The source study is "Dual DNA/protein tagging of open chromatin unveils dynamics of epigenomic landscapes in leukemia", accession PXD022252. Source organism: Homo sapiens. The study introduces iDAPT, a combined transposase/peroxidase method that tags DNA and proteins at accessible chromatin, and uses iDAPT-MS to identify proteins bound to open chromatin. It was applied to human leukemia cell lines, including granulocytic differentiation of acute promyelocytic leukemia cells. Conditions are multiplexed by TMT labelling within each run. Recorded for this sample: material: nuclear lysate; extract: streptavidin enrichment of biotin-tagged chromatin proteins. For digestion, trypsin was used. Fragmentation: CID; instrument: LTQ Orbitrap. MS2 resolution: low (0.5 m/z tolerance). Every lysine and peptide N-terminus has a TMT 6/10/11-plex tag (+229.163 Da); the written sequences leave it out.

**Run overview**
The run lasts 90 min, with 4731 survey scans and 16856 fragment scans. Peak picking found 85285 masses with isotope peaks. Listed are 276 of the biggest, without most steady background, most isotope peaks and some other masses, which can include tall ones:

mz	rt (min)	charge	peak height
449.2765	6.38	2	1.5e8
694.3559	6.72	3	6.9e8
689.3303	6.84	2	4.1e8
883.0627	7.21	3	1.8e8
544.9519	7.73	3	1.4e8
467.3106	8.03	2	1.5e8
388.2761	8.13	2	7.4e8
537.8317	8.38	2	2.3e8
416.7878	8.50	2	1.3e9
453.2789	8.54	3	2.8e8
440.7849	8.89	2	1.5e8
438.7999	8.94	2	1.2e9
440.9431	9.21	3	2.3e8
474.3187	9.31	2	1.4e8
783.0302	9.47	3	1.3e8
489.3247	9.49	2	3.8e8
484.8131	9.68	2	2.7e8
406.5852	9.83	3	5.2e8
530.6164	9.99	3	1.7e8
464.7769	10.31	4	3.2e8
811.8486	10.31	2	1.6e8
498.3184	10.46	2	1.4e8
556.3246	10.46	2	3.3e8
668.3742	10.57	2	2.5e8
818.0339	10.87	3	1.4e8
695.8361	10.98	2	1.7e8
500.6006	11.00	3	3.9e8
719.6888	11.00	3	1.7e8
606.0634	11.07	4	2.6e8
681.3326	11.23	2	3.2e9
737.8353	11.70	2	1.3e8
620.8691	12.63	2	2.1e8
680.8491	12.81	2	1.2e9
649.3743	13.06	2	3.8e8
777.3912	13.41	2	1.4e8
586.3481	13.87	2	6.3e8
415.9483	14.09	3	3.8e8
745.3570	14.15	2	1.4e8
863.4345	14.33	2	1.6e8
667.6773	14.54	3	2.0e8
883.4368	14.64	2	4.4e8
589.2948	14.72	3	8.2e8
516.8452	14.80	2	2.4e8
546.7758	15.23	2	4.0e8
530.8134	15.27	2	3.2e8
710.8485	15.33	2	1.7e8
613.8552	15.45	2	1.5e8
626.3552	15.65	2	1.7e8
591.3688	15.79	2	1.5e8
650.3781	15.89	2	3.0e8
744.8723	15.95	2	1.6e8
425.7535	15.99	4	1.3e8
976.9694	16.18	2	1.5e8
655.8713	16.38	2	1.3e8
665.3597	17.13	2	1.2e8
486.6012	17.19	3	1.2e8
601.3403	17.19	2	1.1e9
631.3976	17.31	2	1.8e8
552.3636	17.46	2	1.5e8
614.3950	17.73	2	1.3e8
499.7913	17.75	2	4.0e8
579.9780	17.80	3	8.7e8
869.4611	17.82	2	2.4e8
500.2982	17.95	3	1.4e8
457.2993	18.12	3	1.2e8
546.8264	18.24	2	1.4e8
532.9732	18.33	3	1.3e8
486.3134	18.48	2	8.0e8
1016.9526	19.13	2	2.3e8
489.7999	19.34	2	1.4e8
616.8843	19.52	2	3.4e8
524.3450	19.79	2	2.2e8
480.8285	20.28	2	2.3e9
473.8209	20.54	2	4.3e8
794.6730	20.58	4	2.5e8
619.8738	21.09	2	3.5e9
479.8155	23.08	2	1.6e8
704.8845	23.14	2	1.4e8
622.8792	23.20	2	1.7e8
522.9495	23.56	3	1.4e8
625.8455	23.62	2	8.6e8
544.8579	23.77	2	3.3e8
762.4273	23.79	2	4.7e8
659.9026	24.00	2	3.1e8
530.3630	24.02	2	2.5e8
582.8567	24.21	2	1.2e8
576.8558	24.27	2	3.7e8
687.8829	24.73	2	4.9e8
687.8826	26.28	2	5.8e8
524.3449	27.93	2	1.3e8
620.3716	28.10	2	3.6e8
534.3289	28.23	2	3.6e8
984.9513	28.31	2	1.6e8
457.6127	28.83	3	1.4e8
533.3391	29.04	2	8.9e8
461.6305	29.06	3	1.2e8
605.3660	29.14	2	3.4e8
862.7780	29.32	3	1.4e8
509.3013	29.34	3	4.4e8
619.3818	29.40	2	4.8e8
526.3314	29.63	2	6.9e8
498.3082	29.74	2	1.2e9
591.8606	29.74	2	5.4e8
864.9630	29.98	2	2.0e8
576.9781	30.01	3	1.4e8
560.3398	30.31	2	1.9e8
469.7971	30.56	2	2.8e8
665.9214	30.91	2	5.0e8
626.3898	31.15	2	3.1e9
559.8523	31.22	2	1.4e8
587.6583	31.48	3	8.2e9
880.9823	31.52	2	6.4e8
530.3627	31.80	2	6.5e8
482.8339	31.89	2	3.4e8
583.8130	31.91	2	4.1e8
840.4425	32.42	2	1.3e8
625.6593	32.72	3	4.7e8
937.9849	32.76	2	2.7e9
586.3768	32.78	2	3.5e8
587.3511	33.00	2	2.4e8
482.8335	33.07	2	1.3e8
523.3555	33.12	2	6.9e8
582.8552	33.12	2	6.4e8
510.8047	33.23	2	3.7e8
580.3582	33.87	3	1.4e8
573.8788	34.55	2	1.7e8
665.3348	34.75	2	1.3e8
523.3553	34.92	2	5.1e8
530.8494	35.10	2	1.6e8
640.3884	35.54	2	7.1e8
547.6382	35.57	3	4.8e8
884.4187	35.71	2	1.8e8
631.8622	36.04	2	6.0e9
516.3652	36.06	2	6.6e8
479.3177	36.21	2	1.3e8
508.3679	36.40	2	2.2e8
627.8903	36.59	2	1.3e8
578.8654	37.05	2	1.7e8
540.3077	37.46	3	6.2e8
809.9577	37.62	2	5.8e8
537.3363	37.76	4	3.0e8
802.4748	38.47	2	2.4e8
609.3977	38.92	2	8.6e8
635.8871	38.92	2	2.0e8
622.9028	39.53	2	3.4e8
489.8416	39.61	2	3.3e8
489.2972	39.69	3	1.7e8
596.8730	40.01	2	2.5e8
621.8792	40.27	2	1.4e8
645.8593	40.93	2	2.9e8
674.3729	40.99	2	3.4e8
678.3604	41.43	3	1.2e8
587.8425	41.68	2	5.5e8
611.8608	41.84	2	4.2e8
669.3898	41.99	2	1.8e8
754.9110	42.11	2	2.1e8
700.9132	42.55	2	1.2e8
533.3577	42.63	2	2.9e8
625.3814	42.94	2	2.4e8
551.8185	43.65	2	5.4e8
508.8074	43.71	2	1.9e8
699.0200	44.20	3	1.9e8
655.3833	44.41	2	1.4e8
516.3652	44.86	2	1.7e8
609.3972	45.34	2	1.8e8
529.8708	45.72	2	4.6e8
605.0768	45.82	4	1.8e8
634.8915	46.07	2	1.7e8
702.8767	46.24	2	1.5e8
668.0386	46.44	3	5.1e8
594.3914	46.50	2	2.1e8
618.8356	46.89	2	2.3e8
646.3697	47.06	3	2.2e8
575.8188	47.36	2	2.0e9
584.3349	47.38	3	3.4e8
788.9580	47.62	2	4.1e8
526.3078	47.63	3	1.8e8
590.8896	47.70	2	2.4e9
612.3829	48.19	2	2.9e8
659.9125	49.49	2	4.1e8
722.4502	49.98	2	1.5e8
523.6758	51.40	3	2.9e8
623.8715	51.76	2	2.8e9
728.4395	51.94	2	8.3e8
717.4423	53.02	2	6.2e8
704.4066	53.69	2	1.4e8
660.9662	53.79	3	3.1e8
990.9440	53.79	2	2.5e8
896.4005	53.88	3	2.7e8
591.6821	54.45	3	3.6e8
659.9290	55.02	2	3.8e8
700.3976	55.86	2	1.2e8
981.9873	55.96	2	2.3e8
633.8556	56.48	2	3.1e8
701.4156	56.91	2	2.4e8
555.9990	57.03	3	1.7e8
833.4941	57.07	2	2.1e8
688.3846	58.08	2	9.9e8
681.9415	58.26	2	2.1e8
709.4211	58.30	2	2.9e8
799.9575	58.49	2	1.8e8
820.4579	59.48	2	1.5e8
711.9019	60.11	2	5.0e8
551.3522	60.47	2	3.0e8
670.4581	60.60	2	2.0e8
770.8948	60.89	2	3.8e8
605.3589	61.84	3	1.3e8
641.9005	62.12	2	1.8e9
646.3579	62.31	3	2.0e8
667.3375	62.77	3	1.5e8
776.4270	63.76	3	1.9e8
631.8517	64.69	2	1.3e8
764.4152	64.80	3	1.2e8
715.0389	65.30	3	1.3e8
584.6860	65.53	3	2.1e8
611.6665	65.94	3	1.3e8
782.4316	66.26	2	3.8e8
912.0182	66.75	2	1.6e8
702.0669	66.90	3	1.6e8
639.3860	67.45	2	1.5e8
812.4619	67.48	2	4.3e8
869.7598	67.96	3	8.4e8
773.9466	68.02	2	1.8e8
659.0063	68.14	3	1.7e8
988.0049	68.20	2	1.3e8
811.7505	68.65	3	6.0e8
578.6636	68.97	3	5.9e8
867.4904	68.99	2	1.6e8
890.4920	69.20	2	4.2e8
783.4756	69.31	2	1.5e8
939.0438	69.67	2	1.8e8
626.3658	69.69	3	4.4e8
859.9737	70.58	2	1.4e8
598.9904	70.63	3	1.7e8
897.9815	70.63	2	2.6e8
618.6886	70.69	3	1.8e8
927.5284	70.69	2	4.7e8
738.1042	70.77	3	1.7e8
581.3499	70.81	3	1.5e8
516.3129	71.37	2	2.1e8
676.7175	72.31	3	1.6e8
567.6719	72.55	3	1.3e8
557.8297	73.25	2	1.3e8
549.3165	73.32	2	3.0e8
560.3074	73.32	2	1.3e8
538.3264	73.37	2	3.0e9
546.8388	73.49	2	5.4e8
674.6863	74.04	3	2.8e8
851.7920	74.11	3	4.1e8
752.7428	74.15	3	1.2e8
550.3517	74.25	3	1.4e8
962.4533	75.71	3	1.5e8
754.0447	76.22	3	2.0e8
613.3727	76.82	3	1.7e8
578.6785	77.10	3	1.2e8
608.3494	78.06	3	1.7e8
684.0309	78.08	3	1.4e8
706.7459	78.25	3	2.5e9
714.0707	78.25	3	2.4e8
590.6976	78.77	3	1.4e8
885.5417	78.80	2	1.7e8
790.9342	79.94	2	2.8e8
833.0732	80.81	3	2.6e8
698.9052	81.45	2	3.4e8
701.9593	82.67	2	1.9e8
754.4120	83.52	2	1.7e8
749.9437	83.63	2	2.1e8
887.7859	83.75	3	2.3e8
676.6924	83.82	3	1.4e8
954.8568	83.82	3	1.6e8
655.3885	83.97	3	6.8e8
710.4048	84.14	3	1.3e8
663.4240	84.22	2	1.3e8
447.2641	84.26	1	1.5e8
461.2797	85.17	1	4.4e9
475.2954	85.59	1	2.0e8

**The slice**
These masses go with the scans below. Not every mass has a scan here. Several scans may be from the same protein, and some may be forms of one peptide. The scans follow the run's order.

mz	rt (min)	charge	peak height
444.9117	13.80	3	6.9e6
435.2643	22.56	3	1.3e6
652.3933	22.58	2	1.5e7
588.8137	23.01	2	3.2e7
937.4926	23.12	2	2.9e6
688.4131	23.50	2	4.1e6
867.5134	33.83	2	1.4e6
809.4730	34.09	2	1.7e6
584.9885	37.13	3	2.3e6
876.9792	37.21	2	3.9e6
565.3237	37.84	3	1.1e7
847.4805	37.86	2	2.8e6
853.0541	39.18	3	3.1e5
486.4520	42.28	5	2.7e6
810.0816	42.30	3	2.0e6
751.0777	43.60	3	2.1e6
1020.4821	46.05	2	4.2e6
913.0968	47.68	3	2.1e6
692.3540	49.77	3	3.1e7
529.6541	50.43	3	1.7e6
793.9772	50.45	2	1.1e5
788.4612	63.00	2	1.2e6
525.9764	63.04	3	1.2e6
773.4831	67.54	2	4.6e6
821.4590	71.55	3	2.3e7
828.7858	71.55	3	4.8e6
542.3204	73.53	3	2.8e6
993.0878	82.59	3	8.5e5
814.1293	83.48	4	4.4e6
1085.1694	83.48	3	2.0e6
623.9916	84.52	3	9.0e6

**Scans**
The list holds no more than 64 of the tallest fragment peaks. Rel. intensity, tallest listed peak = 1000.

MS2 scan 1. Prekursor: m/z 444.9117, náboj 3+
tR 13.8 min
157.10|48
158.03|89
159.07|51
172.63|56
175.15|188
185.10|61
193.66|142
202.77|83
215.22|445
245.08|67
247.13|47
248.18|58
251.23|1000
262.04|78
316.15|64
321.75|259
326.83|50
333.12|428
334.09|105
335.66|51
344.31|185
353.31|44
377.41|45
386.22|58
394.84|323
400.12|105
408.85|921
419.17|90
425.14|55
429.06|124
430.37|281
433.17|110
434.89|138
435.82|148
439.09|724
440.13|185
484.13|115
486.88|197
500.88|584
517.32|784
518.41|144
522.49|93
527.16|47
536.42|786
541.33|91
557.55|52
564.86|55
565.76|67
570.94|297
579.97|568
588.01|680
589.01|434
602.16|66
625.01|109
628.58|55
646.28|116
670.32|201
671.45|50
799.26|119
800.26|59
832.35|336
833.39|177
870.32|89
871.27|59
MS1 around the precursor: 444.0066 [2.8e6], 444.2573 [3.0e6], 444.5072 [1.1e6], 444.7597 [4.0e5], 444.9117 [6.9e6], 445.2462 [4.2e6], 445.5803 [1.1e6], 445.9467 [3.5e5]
Candidate peptides:
1) RDWEAIASR: 0.99
Matched peaks:
157.10	y1-H2O
158.03	y1-NH3
175.15	y1
193.66	b1++
245.08	y2-NH3
251.23	b2++
262.04	y2
316.15	y3-NH3
333.12	y3
344.31	b3++
386.22	b1
408.85	b4++
439.09	precursor-H2O+++
484.13	b2-NH3
500.88	b6++
517.32	y5
518.41	y5 iso1
536.42	b7++
570.94	b8-H2O++
579.97	b8++
646.28	y6
670.32	b3-NH3
671.45	b3-NH3 iso1
832.35	y7
833.39	y7 iso1

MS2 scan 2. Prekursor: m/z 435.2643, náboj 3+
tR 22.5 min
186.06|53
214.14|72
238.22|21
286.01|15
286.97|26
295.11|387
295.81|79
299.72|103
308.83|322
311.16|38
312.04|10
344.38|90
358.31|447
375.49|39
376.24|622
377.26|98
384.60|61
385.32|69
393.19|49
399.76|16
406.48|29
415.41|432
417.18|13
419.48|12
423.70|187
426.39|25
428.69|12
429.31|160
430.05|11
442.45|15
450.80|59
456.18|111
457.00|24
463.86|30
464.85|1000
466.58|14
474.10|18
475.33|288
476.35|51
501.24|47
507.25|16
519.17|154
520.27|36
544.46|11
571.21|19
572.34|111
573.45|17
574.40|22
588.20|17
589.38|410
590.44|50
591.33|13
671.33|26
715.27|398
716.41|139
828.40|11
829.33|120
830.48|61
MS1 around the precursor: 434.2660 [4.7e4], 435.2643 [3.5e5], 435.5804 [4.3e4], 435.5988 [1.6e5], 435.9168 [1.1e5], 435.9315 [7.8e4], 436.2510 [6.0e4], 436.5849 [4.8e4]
Candidate peptides:
1) MASPVNVK: 0.99
Matched peaks:
238.22	y2++
295.11	y3++
299.72	b4-H2O++
308.83	b4++
358.31	b5++
376.24	y1
377.26	y1 iso1
393.19	y5++
415.41	b6++
429.31	precursor-H2O+++
456.18	b7-H2O++ or b7-NH3++
464.85	b7++
475.33	y2
476.35	y2 iso1
501.24	b3-H2O
519.17	b3
520.27	b3 iso1
572.34	y3-NH3
573.45	y3-NH3 iso1
589.38	y3
590.44	y3 iso1
671.33	y4-NH3
715.27	b5
716.41	b5 iso1
829.33	b6
830.48	b6 iso1

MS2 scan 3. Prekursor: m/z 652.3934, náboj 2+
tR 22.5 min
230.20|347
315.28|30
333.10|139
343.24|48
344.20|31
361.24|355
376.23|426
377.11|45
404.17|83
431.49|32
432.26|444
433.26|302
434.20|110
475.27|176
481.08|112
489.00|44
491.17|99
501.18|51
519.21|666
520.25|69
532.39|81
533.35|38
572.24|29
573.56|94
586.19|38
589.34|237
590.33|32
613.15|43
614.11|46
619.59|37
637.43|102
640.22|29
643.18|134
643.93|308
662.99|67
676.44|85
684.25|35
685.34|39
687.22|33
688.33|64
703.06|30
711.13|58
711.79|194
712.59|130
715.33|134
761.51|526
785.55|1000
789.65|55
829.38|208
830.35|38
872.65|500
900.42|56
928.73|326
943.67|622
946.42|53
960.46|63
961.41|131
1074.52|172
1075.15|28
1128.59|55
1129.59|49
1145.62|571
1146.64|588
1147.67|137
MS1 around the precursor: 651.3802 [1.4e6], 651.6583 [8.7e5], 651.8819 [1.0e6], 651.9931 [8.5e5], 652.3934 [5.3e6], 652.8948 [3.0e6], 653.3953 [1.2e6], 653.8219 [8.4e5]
Same neutral mass as scan 2, in a different charge state and at about the same time. The peaks in common include scan 2's b3, b5, b6, y1, y2 and y3.
Candidate peptides:
1) MASPVNVK: 0.99
Matched peaks:
333.10	a1
361.24	b1
376.23	y1
377.11	y1 iso1
404.17	a2
432.26	b2
475.27	y2
491.17	a3
501.18	b3-H2O
519.21	b3
520.25	b3 iso1
589.34	y3
590.33	y3 iso1
643.18	precursor-H2O++
688.33	y4
715.33	b5
785.55	y5
829.38	b6
830.35	b6 iso1
872.65	y6
900.42	a7
928.73	b7
943.67	y7

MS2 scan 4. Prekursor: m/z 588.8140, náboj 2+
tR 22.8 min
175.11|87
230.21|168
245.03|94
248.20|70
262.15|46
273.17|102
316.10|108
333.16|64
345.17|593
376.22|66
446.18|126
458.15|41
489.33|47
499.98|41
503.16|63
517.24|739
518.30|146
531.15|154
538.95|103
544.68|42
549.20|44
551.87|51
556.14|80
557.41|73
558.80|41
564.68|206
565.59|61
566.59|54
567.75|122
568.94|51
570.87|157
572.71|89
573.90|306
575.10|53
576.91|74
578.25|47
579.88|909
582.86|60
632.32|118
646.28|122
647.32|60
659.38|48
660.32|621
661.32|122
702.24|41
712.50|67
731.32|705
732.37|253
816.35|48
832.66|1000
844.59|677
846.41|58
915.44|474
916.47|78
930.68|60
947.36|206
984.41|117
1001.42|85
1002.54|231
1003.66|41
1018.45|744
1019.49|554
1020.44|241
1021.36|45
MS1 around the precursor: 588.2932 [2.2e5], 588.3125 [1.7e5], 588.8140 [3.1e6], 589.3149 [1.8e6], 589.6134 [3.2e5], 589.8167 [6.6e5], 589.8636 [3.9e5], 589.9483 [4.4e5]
Relative to scan 1, this peptide measures about 156.10 Da lighter. Recurring here: scan 1's y1, y2, y3, y5 and y6.
Candidate peptides:
1) DWEAIASR: 0.99
Matched peaks:
175.11	y1
245.03	y2-NH3
262.15	y2
316.10	y3-NH3
333.16	y3
345.17	b1
446.18	y4
503.16	a2
517.24	y5
518.30	y5 iso1
531.15	b2
579.88	precursor-H2O++
632.32	a3
646.28	y6
647.32	y6 iso1
660.32	b3
661.32	b3 iso1
731.32	b4
732.37	b4 iso1
915.44	b6
916.47	b6 iso1
984.41	b7-H2O
1002.54	b7
1003.66	b7 iso1

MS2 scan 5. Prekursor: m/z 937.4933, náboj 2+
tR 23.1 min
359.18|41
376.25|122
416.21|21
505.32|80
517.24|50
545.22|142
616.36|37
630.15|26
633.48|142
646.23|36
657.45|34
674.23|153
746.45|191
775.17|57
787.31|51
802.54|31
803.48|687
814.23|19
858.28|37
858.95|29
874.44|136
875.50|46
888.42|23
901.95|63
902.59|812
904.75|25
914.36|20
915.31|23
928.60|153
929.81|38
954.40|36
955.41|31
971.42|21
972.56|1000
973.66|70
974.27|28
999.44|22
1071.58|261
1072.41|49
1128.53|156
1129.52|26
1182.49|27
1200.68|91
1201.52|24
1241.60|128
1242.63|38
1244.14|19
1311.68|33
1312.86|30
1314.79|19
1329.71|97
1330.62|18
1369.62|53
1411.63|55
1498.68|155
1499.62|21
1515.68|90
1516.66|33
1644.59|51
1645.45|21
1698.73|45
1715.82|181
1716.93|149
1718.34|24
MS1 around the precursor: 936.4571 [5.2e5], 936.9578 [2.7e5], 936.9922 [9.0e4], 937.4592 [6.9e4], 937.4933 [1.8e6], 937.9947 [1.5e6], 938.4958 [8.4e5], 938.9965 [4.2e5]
Candidate peptides:
1) EGEEEVPEIQEK: 0.99
Matched peaks:
359.18	b1
376.25	y1
416.21	b2
505.32	y2
517.24	a3
545.22	b3
616.36	y3-NH3
633.48	y3
646.23	a4
674.23	b4
746.45	y4
803.48	b5
874.44	a6
875.50	y5
902.59	b6
928.60	precursor-H2O++
971.42	a7
972.56	y6
973.66	y6 iso1
999.44	b7
1071.58	y7
1072.41	y7 iso1
1128.53	b8
1129.52	b8 iso1
1200.68	y8
1201.52	y8 iso1
1241.60	b9
1242.63	b9 iso1
1311.68	y9-H2O
1312.86	y9-H2O iso1
1329.71	y9
1330.62	y9 iso1
1369.62	b10
1498.68	b11
1499.62	b11 iso1
1515.68	y11
1516.66	y11 iso1

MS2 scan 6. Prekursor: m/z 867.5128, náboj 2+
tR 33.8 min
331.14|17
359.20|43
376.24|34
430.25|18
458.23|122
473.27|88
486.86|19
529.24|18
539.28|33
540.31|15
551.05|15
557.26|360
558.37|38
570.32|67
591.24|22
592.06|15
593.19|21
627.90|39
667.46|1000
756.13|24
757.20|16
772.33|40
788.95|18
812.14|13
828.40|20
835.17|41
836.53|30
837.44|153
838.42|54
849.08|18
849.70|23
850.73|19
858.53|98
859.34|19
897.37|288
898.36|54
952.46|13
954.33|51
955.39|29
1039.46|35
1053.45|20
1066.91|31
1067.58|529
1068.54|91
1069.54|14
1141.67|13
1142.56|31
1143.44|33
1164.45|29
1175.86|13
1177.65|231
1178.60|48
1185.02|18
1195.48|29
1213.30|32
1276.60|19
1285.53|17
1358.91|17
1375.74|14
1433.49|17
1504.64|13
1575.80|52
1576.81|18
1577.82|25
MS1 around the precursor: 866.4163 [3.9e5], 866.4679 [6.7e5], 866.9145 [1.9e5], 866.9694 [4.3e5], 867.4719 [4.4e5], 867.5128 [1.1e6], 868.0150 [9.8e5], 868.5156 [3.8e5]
Candidate peptides:
1) EVVPQDGIPPPK: 0.99
Matched peaks:
376.24	y1
430.25	a2
458.23	b2
473.27	y2
539.28	b3-H2O
540.31	b3-H2O iso1
557.26	b3
558.37	b3 iso1
570.32	y3
667.46	y4
837.44	y6
838.42	y6 iso1
858.53	precursor-H2O++
897.37	b6
898.36	b6 iso1
954.33	b7
955.39	b7 iso1
1039.46	a8
1067.58	b8
1068.54	b8 iso1
1164.45	b9
1177.65	y9
1178.60	y9 iso1

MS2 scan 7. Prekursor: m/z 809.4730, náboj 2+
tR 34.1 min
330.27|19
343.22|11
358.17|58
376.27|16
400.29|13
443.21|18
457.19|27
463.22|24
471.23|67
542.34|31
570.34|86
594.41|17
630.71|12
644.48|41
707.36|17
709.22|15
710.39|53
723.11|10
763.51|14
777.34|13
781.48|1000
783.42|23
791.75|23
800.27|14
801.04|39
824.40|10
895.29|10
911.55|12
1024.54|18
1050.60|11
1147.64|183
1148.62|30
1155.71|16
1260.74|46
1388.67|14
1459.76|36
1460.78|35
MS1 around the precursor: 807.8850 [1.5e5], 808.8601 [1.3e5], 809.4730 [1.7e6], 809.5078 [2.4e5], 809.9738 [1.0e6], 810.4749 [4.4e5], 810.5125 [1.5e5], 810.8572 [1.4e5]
Candidate peptides:
1) QLPSQQLMSK: 0.99
Matched peaks:
358.17	b1
376.27	y1
463.22	y2
471.23	b2
707.36	y4
783.42	b5
1024.54	b7
1147.64	y8
1148.62	y8 iso1
1260.74	y9

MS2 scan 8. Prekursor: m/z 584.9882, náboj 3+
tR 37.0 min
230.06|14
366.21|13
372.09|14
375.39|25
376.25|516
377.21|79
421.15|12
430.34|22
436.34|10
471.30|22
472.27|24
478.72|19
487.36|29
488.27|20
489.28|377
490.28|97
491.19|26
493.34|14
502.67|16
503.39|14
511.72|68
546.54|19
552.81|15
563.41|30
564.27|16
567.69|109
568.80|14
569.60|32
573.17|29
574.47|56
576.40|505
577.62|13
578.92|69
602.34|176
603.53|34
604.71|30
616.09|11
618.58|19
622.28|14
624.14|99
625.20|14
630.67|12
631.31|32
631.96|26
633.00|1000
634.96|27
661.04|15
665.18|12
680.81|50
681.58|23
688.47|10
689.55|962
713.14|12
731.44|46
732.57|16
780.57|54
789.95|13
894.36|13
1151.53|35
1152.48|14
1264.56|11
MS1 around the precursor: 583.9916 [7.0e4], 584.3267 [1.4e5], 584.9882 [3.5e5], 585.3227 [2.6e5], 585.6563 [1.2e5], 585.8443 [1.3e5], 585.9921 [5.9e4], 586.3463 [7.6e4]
Candidate peptides:
1) SDNSFNQELLK: 0.99
Matched peaks:
376.25	y1
377.21	y1 iso1
430.34	y5++
471.30	y2-H2O
472.27	y2-NH3
487.36	y6++
489.28	y2
490.28	y2 iso1
511.72	b7++
567.69	b8-H2O++ or b8-NH3++
576.40	b8++
602.34	y3
603.53	y3 iso1
624.14	b9-H2O++
633.00	b9++
689.55	b10++
731.44	y4
732.57	y4 iso1
780.57	b5
1151.53	b8
1152.48	b8 iso1

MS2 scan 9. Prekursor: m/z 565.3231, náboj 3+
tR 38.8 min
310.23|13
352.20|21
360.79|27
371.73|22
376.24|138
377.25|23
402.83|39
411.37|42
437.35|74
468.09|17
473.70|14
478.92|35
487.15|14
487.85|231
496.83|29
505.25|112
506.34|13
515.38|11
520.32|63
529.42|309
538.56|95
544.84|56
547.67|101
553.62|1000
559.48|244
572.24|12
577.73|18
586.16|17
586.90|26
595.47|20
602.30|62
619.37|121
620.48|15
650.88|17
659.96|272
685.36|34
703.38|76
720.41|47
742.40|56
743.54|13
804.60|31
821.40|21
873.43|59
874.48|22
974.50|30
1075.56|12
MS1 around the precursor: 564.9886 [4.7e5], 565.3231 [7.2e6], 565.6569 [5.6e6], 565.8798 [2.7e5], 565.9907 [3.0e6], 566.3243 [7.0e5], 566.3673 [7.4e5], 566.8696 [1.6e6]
Candidate peptides:
1) ALGTLGMTTNEK: 0.99
Matched peaks:
360.79	y4++
371.73	b6++
376.24	y1
377.25	y1 iso1
411.37	y5++
437.35	b7++
478.92	b8-H2O++
487.85	b8++
505.25	y2
506.34	y2 iso1
529.42	b9-H2O++
538.56	b9++
559.48	precursor-H2O+++
595.47	b10++
602.30	y3-NH3
619.37	y3
620.48	y3 iso1
659.96	b11++
685.36	b5
703.38	y4-NH3
720.41	y4
742.40	b6
743.54	b6 iso1
821.40	y5
873.43	b7
874.48	b7 iso1
974.50	b8
1075.56	b9

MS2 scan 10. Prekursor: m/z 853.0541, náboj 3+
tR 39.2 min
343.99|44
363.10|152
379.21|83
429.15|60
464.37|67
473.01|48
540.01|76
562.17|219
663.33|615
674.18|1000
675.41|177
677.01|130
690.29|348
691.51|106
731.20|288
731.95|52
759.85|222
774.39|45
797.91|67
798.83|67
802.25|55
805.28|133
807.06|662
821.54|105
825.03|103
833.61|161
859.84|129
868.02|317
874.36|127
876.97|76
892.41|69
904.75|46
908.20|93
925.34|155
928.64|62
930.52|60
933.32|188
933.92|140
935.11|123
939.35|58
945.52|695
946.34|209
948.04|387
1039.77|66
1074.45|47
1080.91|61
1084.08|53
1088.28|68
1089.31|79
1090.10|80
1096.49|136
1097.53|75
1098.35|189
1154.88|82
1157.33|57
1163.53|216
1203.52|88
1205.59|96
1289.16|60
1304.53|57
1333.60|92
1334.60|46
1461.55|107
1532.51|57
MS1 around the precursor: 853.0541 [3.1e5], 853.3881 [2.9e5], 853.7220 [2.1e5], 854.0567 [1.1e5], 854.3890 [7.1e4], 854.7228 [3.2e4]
Candidate peptides:
1) NSMTPNAPYQQGM[+15.9949]SMPDVMGR: 0.95
Matched peaks:
343.99	b1
363.10	y3
562.17	b3
663.33	b4
674.18	y6
677.01	y12++
731.20	b11++
759.85	b12++
797.91	y14-H2O++
805.28	y7
807.06	y14++
833.61	b13++ or y15-H2O++
868.02	b14-H2O++
874.36	b6
876.97	b14++
892.41	y8
933.32	b15-H2O++
945.52	b7
946.34	b7 iso1
948.04	y17++
1096.49	y10
1097.53	y10 iso1
1098.35	b18++ or y20-H2O++
1163.53	b19++
1205.59	b9
1333.60	b10
1334.60	b10 iso1
1461.55	b11

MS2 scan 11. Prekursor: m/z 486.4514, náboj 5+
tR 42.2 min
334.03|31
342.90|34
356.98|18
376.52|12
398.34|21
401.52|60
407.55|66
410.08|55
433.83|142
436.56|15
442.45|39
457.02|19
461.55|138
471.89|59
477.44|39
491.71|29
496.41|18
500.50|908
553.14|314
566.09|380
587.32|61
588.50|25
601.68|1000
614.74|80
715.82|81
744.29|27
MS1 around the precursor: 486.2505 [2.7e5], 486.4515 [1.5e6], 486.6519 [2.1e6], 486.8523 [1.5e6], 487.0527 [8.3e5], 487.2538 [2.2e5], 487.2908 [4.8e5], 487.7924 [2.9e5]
Candidate peptides:
1) LEDFRVDPPMGEEGNHK: 0.99
Matched peaks:
342.90	b1
471.89	b2
500.50	y7++
553.14	b7++
566.09	y8++
601.68	b8++
614.74	y14+++ or y9++
715.82	b10++

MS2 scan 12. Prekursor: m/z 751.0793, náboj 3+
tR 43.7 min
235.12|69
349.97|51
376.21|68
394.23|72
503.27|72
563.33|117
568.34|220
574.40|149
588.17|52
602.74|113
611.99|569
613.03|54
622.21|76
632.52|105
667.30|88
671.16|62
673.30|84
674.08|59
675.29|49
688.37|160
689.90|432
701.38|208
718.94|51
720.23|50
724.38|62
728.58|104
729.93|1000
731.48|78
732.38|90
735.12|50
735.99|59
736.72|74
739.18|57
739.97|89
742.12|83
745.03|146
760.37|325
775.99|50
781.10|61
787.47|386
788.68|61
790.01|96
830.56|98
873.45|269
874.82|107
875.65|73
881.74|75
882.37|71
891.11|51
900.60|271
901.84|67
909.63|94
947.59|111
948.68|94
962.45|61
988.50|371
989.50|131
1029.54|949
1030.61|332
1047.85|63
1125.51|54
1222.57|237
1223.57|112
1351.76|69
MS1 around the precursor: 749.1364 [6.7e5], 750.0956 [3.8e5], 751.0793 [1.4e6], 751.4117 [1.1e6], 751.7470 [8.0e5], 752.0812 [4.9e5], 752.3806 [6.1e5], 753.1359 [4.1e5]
Candidate peptides:
1) QTTQVIEPHDISVALNTR: 0.99
Matched peaks:
503.27	y4
563.33	y10++
574.40	y5
611.99	y11++
632.52	b9++
667.30	y12-H2O++
673.30	y6
688.37	b4
689.90	b10++
745.03	precursor-H2O+++
760.37	y7
787.47	b5
790.01	b12++
830.56	b13-H2O++
873.45	y8
874.82	b14++
900.60	b6
947.59	y17++
988.50	y9 or b16++
1029.54	b7
1030.61	b7 iso1
1125.51	y10
1222.57	y11
1223.57	y11 iso1
1351.76	y12

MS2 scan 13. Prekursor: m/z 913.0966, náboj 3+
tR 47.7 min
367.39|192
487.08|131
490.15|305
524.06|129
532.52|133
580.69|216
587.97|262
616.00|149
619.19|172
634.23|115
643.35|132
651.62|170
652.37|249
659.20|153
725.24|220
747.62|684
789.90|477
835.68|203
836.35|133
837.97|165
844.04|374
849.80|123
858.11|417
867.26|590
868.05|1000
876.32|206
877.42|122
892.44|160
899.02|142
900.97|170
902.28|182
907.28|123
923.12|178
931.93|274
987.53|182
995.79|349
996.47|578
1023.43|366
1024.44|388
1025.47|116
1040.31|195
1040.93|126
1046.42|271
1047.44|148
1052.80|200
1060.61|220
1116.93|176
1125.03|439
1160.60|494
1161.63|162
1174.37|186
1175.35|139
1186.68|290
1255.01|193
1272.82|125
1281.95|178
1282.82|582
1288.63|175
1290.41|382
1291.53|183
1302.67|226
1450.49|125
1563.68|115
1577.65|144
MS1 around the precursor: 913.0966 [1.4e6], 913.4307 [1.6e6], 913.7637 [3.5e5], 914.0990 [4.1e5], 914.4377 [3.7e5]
Candidate peptides:
1) HYEMQQQQFQHLYQEWER: 0.99
Matched peaks:
490.15	y3
580.69	y8++
587.97	b7++
619.19	y4
659.20	b3
725.24	b9++
747.62	y5
858.11	b11++
892.44	y6-H2O
907.28	precursor-H2O+++
996.47	b13++
1023.43	y7
1040.31	y15++
1046.42	b6
1047.44	b6 iso1
1160.60	y8
1161.63	y8 iso1
1174.37	b7
1175.35	b7 iso1
1281.95	b17++
1288.63	y9
1302.67	b8
1563.68	y11
1577.65	b10

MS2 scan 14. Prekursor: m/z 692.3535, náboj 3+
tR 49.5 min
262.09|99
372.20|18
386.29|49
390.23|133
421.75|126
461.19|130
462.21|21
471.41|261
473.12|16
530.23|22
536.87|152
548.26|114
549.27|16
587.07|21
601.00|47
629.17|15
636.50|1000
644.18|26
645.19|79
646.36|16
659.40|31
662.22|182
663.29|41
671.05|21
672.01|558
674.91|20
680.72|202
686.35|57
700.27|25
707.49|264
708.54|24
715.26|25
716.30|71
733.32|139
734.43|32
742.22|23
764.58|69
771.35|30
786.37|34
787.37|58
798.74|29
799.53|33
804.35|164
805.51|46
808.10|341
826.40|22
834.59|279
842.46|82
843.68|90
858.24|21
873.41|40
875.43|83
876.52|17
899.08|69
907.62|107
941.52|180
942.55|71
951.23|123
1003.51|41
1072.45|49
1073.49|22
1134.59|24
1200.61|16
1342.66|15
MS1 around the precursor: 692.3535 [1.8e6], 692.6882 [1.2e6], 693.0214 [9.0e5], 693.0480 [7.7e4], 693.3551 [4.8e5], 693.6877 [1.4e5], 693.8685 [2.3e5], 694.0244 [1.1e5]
Candidate peptides:
1) AQEAAAAVMQAAANSAQSR: 0.99
Matched peaks:
262.09	y2
390.23	y3
421.75	b7++
461.19	y4
462.21	y4 iso1
471.41	b8++
536.87	b9++
548.26	y5
549.27	y5 iso1
601.00	b10++
636.50	b11++
645.19	y6-NH3
646.36	y6-NH3 iso1
662.22	y6
663.29	y6 iso1
672.01	b12++
686.35	precursor-H2O+++
700.27	b5
707.49	b13++
716.30	y7-NH3
733.32	y7
734.43	y7 iso1
764.58	b14++
771.35	b6
786.37	y8-H2O
787.37	y8-NH3
804.35	y8
805.51	y8 iso1
808.10	b15++
834.59	b16-H2O++
842.46	b7
843.68	b16++
875.43	y9
876.52	y9 iso1
907.62	b17++
941.52	b8
942.55	b8 iso1
951.23	b18++
1003.51	y10
1072.45	b9
1073.49	b9 iso1
1134.59	y11
1200.61	b10
1342.66	b12

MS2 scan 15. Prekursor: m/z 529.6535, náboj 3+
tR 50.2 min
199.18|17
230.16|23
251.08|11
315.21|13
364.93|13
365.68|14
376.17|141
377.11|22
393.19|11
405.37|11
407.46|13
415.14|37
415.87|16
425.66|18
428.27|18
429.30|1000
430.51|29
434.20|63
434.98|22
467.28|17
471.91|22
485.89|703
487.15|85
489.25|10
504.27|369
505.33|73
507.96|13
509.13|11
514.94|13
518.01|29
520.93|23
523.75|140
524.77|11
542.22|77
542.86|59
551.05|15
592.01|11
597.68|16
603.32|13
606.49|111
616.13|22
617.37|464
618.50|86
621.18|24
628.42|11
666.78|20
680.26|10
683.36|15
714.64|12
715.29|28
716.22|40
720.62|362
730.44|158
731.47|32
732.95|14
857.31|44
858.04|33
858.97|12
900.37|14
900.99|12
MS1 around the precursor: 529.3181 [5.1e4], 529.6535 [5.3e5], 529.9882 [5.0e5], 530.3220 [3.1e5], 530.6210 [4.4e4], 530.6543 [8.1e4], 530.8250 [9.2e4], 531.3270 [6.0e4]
Candidate peptides:
1) YPMVHLLQK: 0.99
Matched peaks:
376.17	y1
377.11	y1 iso1
429.30	b5++
434.20	y5++
485.89	b6++
487.15	y2-NH3
504.27	y2
505.33	y2 iso1
523.75	precursor-H2O+++
542.22	b7++
606.49	b8++
617.37	y3
618.50	y3 iso1
621.18	b3
720.62	b4
730.44	y4
731.47	y4 iso1
857.31	b5

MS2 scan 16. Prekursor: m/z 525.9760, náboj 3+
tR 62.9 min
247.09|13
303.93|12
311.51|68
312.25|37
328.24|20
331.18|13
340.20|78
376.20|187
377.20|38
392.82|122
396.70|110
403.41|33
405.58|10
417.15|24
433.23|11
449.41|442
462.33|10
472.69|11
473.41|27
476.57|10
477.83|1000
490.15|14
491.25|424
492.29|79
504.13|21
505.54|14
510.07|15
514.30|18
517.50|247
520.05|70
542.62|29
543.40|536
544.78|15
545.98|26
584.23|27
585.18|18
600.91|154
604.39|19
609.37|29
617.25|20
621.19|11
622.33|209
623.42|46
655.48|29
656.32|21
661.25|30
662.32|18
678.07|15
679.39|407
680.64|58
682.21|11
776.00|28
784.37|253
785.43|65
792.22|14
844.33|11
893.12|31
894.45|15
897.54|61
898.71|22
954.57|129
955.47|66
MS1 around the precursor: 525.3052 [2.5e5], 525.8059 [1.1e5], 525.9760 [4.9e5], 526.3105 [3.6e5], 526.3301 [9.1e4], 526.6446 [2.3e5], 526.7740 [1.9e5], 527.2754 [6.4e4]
Candidate peptides:
1) QLIAELGMDK: 0.99
Matched peaks:
340.20	y4++
376.20	y1
377.20	y1 iso1
392.82	b5++
396.70	y5++
449.41	b6++
477.83	b7++
491.25	y2
492.29	y2 iso1
543.40	b8++
600.91	b9++ or y9-H2O++
622.33	y3
623.42	y3 iso1
655.48	b4
661.25	y4-H2O
679.39	y4
784.37	b5
785.43	b5 iso1
897.54	b6
898.71	b6 iso1
954.57	b7
955.47	b7 iso1

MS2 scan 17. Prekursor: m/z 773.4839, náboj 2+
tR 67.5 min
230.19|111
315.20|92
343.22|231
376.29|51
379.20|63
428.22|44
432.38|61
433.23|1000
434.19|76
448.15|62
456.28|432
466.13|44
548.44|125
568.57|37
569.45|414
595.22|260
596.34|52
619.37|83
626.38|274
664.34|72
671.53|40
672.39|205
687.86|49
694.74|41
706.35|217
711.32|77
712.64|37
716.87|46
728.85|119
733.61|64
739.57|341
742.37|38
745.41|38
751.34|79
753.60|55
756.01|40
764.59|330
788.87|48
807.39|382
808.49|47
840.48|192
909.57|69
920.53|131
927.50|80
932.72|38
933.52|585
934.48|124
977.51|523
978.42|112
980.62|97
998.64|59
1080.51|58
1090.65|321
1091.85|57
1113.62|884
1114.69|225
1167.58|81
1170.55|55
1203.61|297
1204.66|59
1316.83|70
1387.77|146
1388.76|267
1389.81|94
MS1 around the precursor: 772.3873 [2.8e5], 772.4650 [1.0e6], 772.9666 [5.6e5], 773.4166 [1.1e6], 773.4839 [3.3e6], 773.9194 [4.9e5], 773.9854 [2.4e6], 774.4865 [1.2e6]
Candidate peptides:
1) LLLGLTSADGK: 0.99
Matched peaks:
315.20	a1
343.22	b1
376.29	y1
428.22	a2
433.23	y2
434.19	y2 iso1
456.28	b2
548.44	y3
569.45	b3
619.37	y4
626.38	b4
706.35	y5
739.57	b5
764.59	precursor-H2O++
807.39	y6
808.49	y6 iso1
840.48	b6
909.57	b7-H2O
920.53	y7
927.50	b7
977.51	y8
978.42	y8 iso1
980.62	b8-H2O
998.64	b8
1090.65	y9
1091.85	y9 iso1
1113.62	b9
1114.69	b9 iso1
1170.55	b10
1203.61	y10
1204.66	y10 iso1

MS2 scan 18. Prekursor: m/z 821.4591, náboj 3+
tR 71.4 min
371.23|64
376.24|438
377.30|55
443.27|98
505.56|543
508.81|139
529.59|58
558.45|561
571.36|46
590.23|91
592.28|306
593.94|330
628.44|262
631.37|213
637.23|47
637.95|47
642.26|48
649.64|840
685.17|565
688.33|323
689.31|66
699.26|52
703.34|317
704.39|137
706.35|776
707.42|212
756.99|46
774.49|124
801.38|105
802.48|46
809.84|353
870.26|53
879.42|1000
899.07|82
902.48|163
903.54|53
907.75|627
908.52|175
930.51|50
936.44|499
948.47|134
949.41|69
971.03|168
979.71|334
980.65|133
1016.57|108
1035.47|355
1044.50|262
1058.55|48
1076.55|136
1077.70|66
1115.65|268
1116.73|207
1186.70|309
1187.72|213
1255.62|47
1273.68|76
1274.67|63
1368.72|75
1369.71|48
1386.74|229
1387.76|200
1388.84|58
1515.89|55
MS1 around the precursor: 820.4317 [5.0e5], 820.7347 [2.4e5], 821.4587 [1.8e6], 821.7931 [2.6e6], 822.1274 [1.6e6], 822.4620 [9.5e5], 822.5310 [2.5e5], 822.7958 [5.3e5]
Candidate peptides:
1) NVFIAQNVASLQELGGSEK: 0.99
Matched peaks:
376.24	y1
377.30	y1 iso1
443.27	b2
508.81	b7++
558.45	b8++
590.23	b3
592.28	y3
593.94	b9++
628.44	b10-H2O++
631.37	y4-H2O
637.23	b10++
688.33	y5-H2O
703.34	b4
704.39	b4 iso1
706.35	y5
707.42	y5 iso1
774.49	b5
801.38	y6-H2O
879.42	b14++
902.48	b6
903.54	b6 iso1
907.75	b15++
930.51	y7-H2O
936.44	b16++
948.47	y7
949.41	y7 iso1
979.71	b17++
1016.57	b7
1044.50	b18++
1058.55	y8-H2O
1076.55	y8
1077.70	y8 iso1
1115.65	b8
1116.73	b8 iso1
1186.70	b9
1187.72	b9 iso1
1255.62	b10-H2O
1273.68	b10
1274.67	b10 iso1
1368.72	b11-H2O
1386.74	b11
1387.76	b11 iso1

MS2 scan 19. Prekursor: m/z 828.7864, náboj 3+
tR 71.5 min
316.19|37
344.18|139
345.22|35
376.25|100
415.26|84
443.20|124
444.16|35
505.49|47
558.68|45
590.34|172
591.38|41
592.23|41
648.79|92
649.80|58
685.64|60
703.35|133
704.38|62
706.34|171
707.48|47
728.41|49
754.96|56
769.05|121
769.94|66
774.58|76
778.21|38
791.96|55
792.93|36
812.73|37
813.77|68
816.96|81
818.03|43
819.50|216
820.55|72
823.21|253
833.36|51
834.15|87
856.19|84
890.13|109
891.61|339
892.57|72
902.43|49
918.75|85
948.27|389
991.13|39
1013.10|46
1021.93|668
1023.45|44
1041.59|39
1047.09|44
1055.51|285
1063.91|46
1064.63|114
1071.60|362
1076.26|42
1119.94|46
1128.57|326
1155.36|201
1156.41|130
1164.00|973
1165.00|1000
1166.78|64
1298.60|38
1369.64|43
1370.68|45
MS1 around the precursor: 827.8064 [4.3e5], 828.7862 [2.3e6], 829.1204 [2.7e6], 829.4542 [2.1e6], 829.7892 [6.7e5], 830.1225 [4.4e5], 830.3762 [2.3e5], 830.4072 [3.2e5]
Compared with scan 18, this peptide measures about 21.98 Da heavier. Shared peaks include that scan's b2, b3, b4, b5, b6, y1 and y5. Moved by the same mass, divided by the ion's charge: that scan's b14++ to 890.13, b15++ to 918.75, b18++ to 1055.51.
Candidate peptides:
1) NVFIAQNVASLQELGGSEK, carrying a sodium ion in place of a proton (+21.982 Da) at an undetermined site: 0.90
Matched peaks:
316.19	a1
344.18	b1
376.25	y1
415.26	a2
443.20	b2
444.16	b2 iso1
590.34	b3
591.38	b3 iso1
703.35	b4
704.38	b4 iso1
706.34	y5
707.48	y5 iso1
774.58	b5
791.96	y13++
819.50	y6
820.55	y6 iso1
833.36	b13++
856.19	y14++
890.13	b14++
891.61	y15++
902.43	b6
918.75	b15++
948.27	y16++
1021.93	y17++
1055.51	b18++
1298.60	y10
1369.64	y11
1370.68	y11 iso1

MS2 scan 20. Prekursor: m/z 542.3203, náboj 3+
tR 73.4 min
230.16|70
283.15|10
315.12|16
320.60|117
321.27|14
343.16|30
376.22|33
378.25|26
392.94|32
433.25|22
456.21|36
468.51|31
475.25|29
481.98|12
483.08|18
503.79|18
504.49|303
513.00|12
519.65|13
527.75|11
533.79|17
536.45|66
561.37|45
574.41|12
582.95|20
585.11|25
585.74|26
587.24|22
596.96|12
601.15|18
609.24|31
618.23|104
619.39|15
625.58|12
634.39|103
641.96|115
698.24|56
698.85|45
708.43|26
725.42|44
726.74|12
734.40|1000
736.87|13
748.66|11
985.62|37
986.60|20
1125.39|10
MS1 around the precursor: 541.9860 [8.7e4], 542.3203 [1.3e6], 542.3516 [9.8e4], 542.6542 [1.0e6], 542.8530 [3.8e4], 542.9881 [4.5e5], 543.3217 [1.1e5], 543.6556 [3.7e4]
Candidate peptides:
1) LLMLGLDNAGK with a sodium ion in place of a proton (+21.982 Da) (unlocalised): 0.90
Matched peaks:
343.16	b1
376.22	y1
378.25	y5++
433.25	y2
456.21	b2
504.49	b7++
536.45	precursor-H2O+++
561.37	b8++
585.74	y9++
587.24	b3
618.23	y4
619.39	y4 iso1
641.96	y10++

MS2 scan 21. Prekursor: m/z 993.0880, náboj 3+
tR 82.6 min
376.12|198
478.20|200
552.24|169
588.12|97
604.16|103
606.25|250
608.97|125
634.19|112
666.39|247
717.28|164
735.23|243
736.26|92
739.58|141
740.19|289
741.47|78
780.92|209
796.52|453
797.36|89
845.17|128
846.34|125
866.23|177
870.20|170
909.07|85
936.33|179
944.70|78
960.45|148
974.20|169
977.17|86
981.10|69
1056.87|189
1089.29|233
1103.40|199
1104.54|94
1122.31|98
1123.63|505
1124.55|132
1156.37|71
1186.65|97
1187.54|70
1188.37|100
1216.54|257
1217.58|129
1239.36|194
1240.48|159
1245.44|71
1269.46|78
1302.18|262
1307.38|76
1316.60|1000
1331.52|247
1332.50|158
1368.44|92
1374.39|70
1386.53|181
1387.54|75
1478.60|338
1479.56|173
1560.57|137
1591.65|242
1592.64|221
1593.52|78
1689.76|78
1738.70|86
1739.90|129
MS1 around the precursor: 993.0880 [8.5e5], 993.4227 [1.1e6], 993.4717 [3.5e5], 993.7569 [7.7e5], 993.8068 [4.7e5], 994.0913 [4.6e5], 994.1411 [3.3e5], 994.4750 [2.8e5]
Candidate peptides:
1) DQDEQEELDFLFDEEMEQMDGR: 0.99
Matched peaks:
478.20	y4
588.12	b3 or y5-H2O
606.25	y5
666.39	b9++
717.28	b4
735.23	y6
736.26	y6 iso1
741.47	y12-H2O++
796.52	b11++
866.23	y7
870.20	b12++
1056.87	b15++
1103.40	b7
1104.54	b7 iso1
1186.65	b17++ or y19-H2O++
1216.54	b8
1217.58	b8 iso1
1239.36	y10
1240.48	y10 iso1
1331.52	b9
1332.50	b9 iso1
1368.44	y11-H2O
1386.53	y11
1387.54	y11 iso1
1478.60	b10
1479.56	b10 iso1
1591.65	b11
1592.64	b11 iso1
1738.70	b12

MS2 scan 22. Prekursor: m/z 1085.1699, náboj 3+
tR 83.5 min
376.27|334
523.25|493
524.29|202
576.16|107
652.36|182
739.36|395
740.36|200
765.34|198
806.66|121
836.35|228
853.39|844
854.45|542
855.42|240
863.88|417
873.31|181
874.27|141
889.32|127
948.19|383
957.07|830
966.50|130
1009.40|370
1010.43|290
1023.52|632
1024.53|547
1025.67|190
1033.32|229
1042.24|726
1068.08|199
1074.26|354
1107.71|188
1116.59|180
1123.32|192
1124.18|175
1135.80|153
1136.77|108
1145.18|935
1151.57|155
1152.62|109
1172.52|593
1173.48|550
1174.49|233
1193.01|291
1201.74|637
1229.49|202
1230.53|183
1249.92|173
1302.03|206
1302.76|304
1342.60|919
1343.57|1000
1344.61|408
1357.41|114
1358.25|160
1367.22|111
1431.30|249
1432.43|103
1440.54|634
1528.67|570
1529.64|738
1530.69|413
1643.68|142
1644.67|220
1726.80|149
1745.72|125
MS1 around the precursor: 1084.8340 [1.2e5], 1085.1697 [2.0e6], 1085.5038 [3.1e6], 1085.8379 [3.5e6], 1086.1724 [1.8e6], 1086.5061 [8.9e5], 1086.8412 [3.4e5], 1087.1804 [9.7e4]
Candidate peptides:
1) WDEDSFYGLWDTNDEQGLNSEFK: 0.99
Matched peaks:
376.27	y1
523.25	y2
524.29	y2 iso1
652.36	y3
739.36	y4
740.36	y4 iso1
836.35	y5-NH3
853.39	y5
854.45	y5 iso1
863.88	y13++ or b12-H2O++
873.31	b12++
966.50	y6
1009.40	b6
1010.43	b6 iso1
1023.52	y7
1123.32	y17++
1151.57	y8
1152.62	y8 iso1
1172.52	b7
1173.48	b7 iso1
1229.49	b8
1230.53	b8 iso1
1302.03	b20++
1342.60	b9
1528.67	b10
1643.68	b11

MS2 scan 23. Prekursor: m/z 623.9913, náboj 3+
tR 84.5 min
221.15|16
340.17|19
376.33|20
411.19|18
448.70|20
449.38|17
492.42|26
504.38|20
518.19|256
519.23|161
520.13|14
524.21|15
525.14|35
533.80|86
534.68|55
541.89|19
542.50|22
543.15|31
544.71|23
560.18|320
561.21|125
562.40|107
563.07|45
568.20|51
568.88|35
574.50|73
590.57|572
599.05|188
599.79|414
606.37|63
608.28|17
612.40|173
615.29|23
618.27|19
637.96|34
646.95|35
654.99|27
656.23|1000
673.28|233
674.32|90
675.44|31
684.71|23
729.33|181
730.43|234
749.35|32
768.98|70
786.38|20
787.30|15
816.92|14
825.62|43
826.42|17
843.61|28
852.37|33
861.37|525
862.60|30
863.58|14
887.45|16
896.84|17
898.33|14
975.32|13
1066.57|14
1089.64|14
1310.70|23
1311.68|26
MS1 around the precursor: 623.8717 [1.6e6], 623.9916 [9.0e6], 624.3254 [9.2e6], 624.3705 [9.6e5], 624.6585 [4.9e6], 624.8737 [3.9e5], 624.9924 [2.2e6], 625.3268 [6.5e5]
Candidate peptides:
1) DFGSIFSTLLPGANAM: 0.99
Matched peaks:
533.80	b8-H2O++
560.18	y6
561.21	y6 iso1
590.57	b9-H2O++
599.79	b9++
646.95	b10-H2O++
656.23	b10++
673.28	y7
674.32	y7 iso1
749.35	b5
786.38	y8
825.62	b14++
861.37	b15++
887.45	y9
1310.70	b10

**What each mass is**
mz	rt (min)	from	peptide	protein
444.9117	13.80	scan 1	RDWEAIASR	YLPM1
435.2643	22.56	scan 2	MASPVNVK	C2orf88
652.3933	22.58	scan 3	MASPVNVK	C2orf88
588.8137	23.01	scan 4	DWEAIASR	YLPM1
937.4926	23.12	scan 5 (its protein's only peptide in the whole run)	EGEEEVPEIQEK	MIDEAS (rests on one peptide)
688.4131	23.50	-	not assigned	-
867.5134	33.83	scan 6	EVVPQDGIPPPK	VIRMA
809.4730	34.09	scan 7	QLPSQQLMSK	LARP1
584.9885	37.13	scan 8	SDNSFNQELLK	DENND4A
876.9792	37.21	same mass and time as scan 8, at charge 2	SDNSFNQELLK	DENND4A
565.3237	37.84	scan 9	ALGTLGMTTNEK	UBR4
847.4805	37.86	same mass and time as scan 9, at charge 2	ALGTLGMTTNEK	UBR4
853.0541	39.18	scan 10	NSMTPNAPYQQGM[+15.9949]SMPDVMGR	ARID1B
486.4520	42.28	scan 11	LEDFRVDPPMGEEGNHK	LARP1
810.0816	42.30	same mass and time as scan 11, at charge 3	LEDFRVDPPMGEEGNHK	LARP1
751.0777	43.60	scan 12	QTTQVIEPHDISVALNTR	VIRMA
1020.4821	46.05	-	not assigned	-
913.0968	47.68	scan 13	HYEMQQQQFQHLYQEWER	YLPM1
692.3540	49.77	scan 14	AQEAAAAVMQAAANSAQSR	ARID1B
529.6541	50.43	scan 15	YPMVHLLQK	DENND4A
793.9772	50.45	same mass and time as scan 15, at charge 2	YPMVHLLQK	DENND4A
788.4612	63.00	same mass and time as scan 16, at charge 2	QLIAELGMDK	UBR4
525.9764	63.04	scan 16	QLIAELGMDK	UBR4
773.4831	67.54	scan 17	LLLGLTSADGK	DENND4A
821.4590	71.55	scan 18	NVFIAQNVASLQELGGSEK	UBR4
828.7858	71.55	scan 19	NVFIAQNVASLQELGGSEK and a sodium ion in place of a proton (+21.982 Da), position not fixed by the fragments	UBR4
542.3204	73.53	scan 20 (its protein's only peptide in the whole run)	LLMLGLDNAGK with a sodium ion in place of a proton (+21.982 Da); the site is not settled	ARL2 (rests on one peptide)
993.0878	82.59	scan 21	DQDEQEELDFLFDEEMEQMDGR	LARP1
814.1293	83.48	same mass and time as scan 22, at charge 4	WDEDSFYGLWDTNDEQGLNSEFK	YLPM1
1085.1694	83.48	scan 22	WDEDSFYGLWDTNDEQGLNSEFK	YLPM1
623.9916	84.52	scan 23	DFGSIFSTLLPGANAM	SMC2

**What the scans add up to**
- Scans 1, 4, 13 and 22: 4 peptides of YLP motif-containing protein 1 (YLPM1, P49750). These scans cover residues 440-457, 1574-1596 and 2068-2076 of its 2146 residues.
- Scans 6 and 12: 2 peptides of Protein virilizer homolog (VIRMA, Q69YN4). These scans cover residues 1127-1144 and 1664-1675 of its 1812 residues.
- Scans 7, 11 and 21: 3 peptides of La-related protein 1 (LARP1, Q6PKG0). These scans cover residues 588-619 and 1021-1037 of its 1096 residues.
- Scans 8, 15 and 17: 3 peptides of C-myc promoter-binding protein (DENND4A, Q7Z401). These scans cover residues 290-300 and 1746-1765 of its 1863 residues.
- Scans 9, 16, 18 and 19: 3 peptides of E3 ubiquitin-protein ligase UBR4 (UBR4, Q5T4S7). These scans cover residues 237-255, 3027-3036 and 4803-4814 of its 5183 residues.
- Scans 10 and 14: 2 peptides of AT-rich interactive domain-containing protein 1B (ARID1B, Q8NFD5). These scans cover residues 1012-1030 and 1322-1342 of its 2319 residues.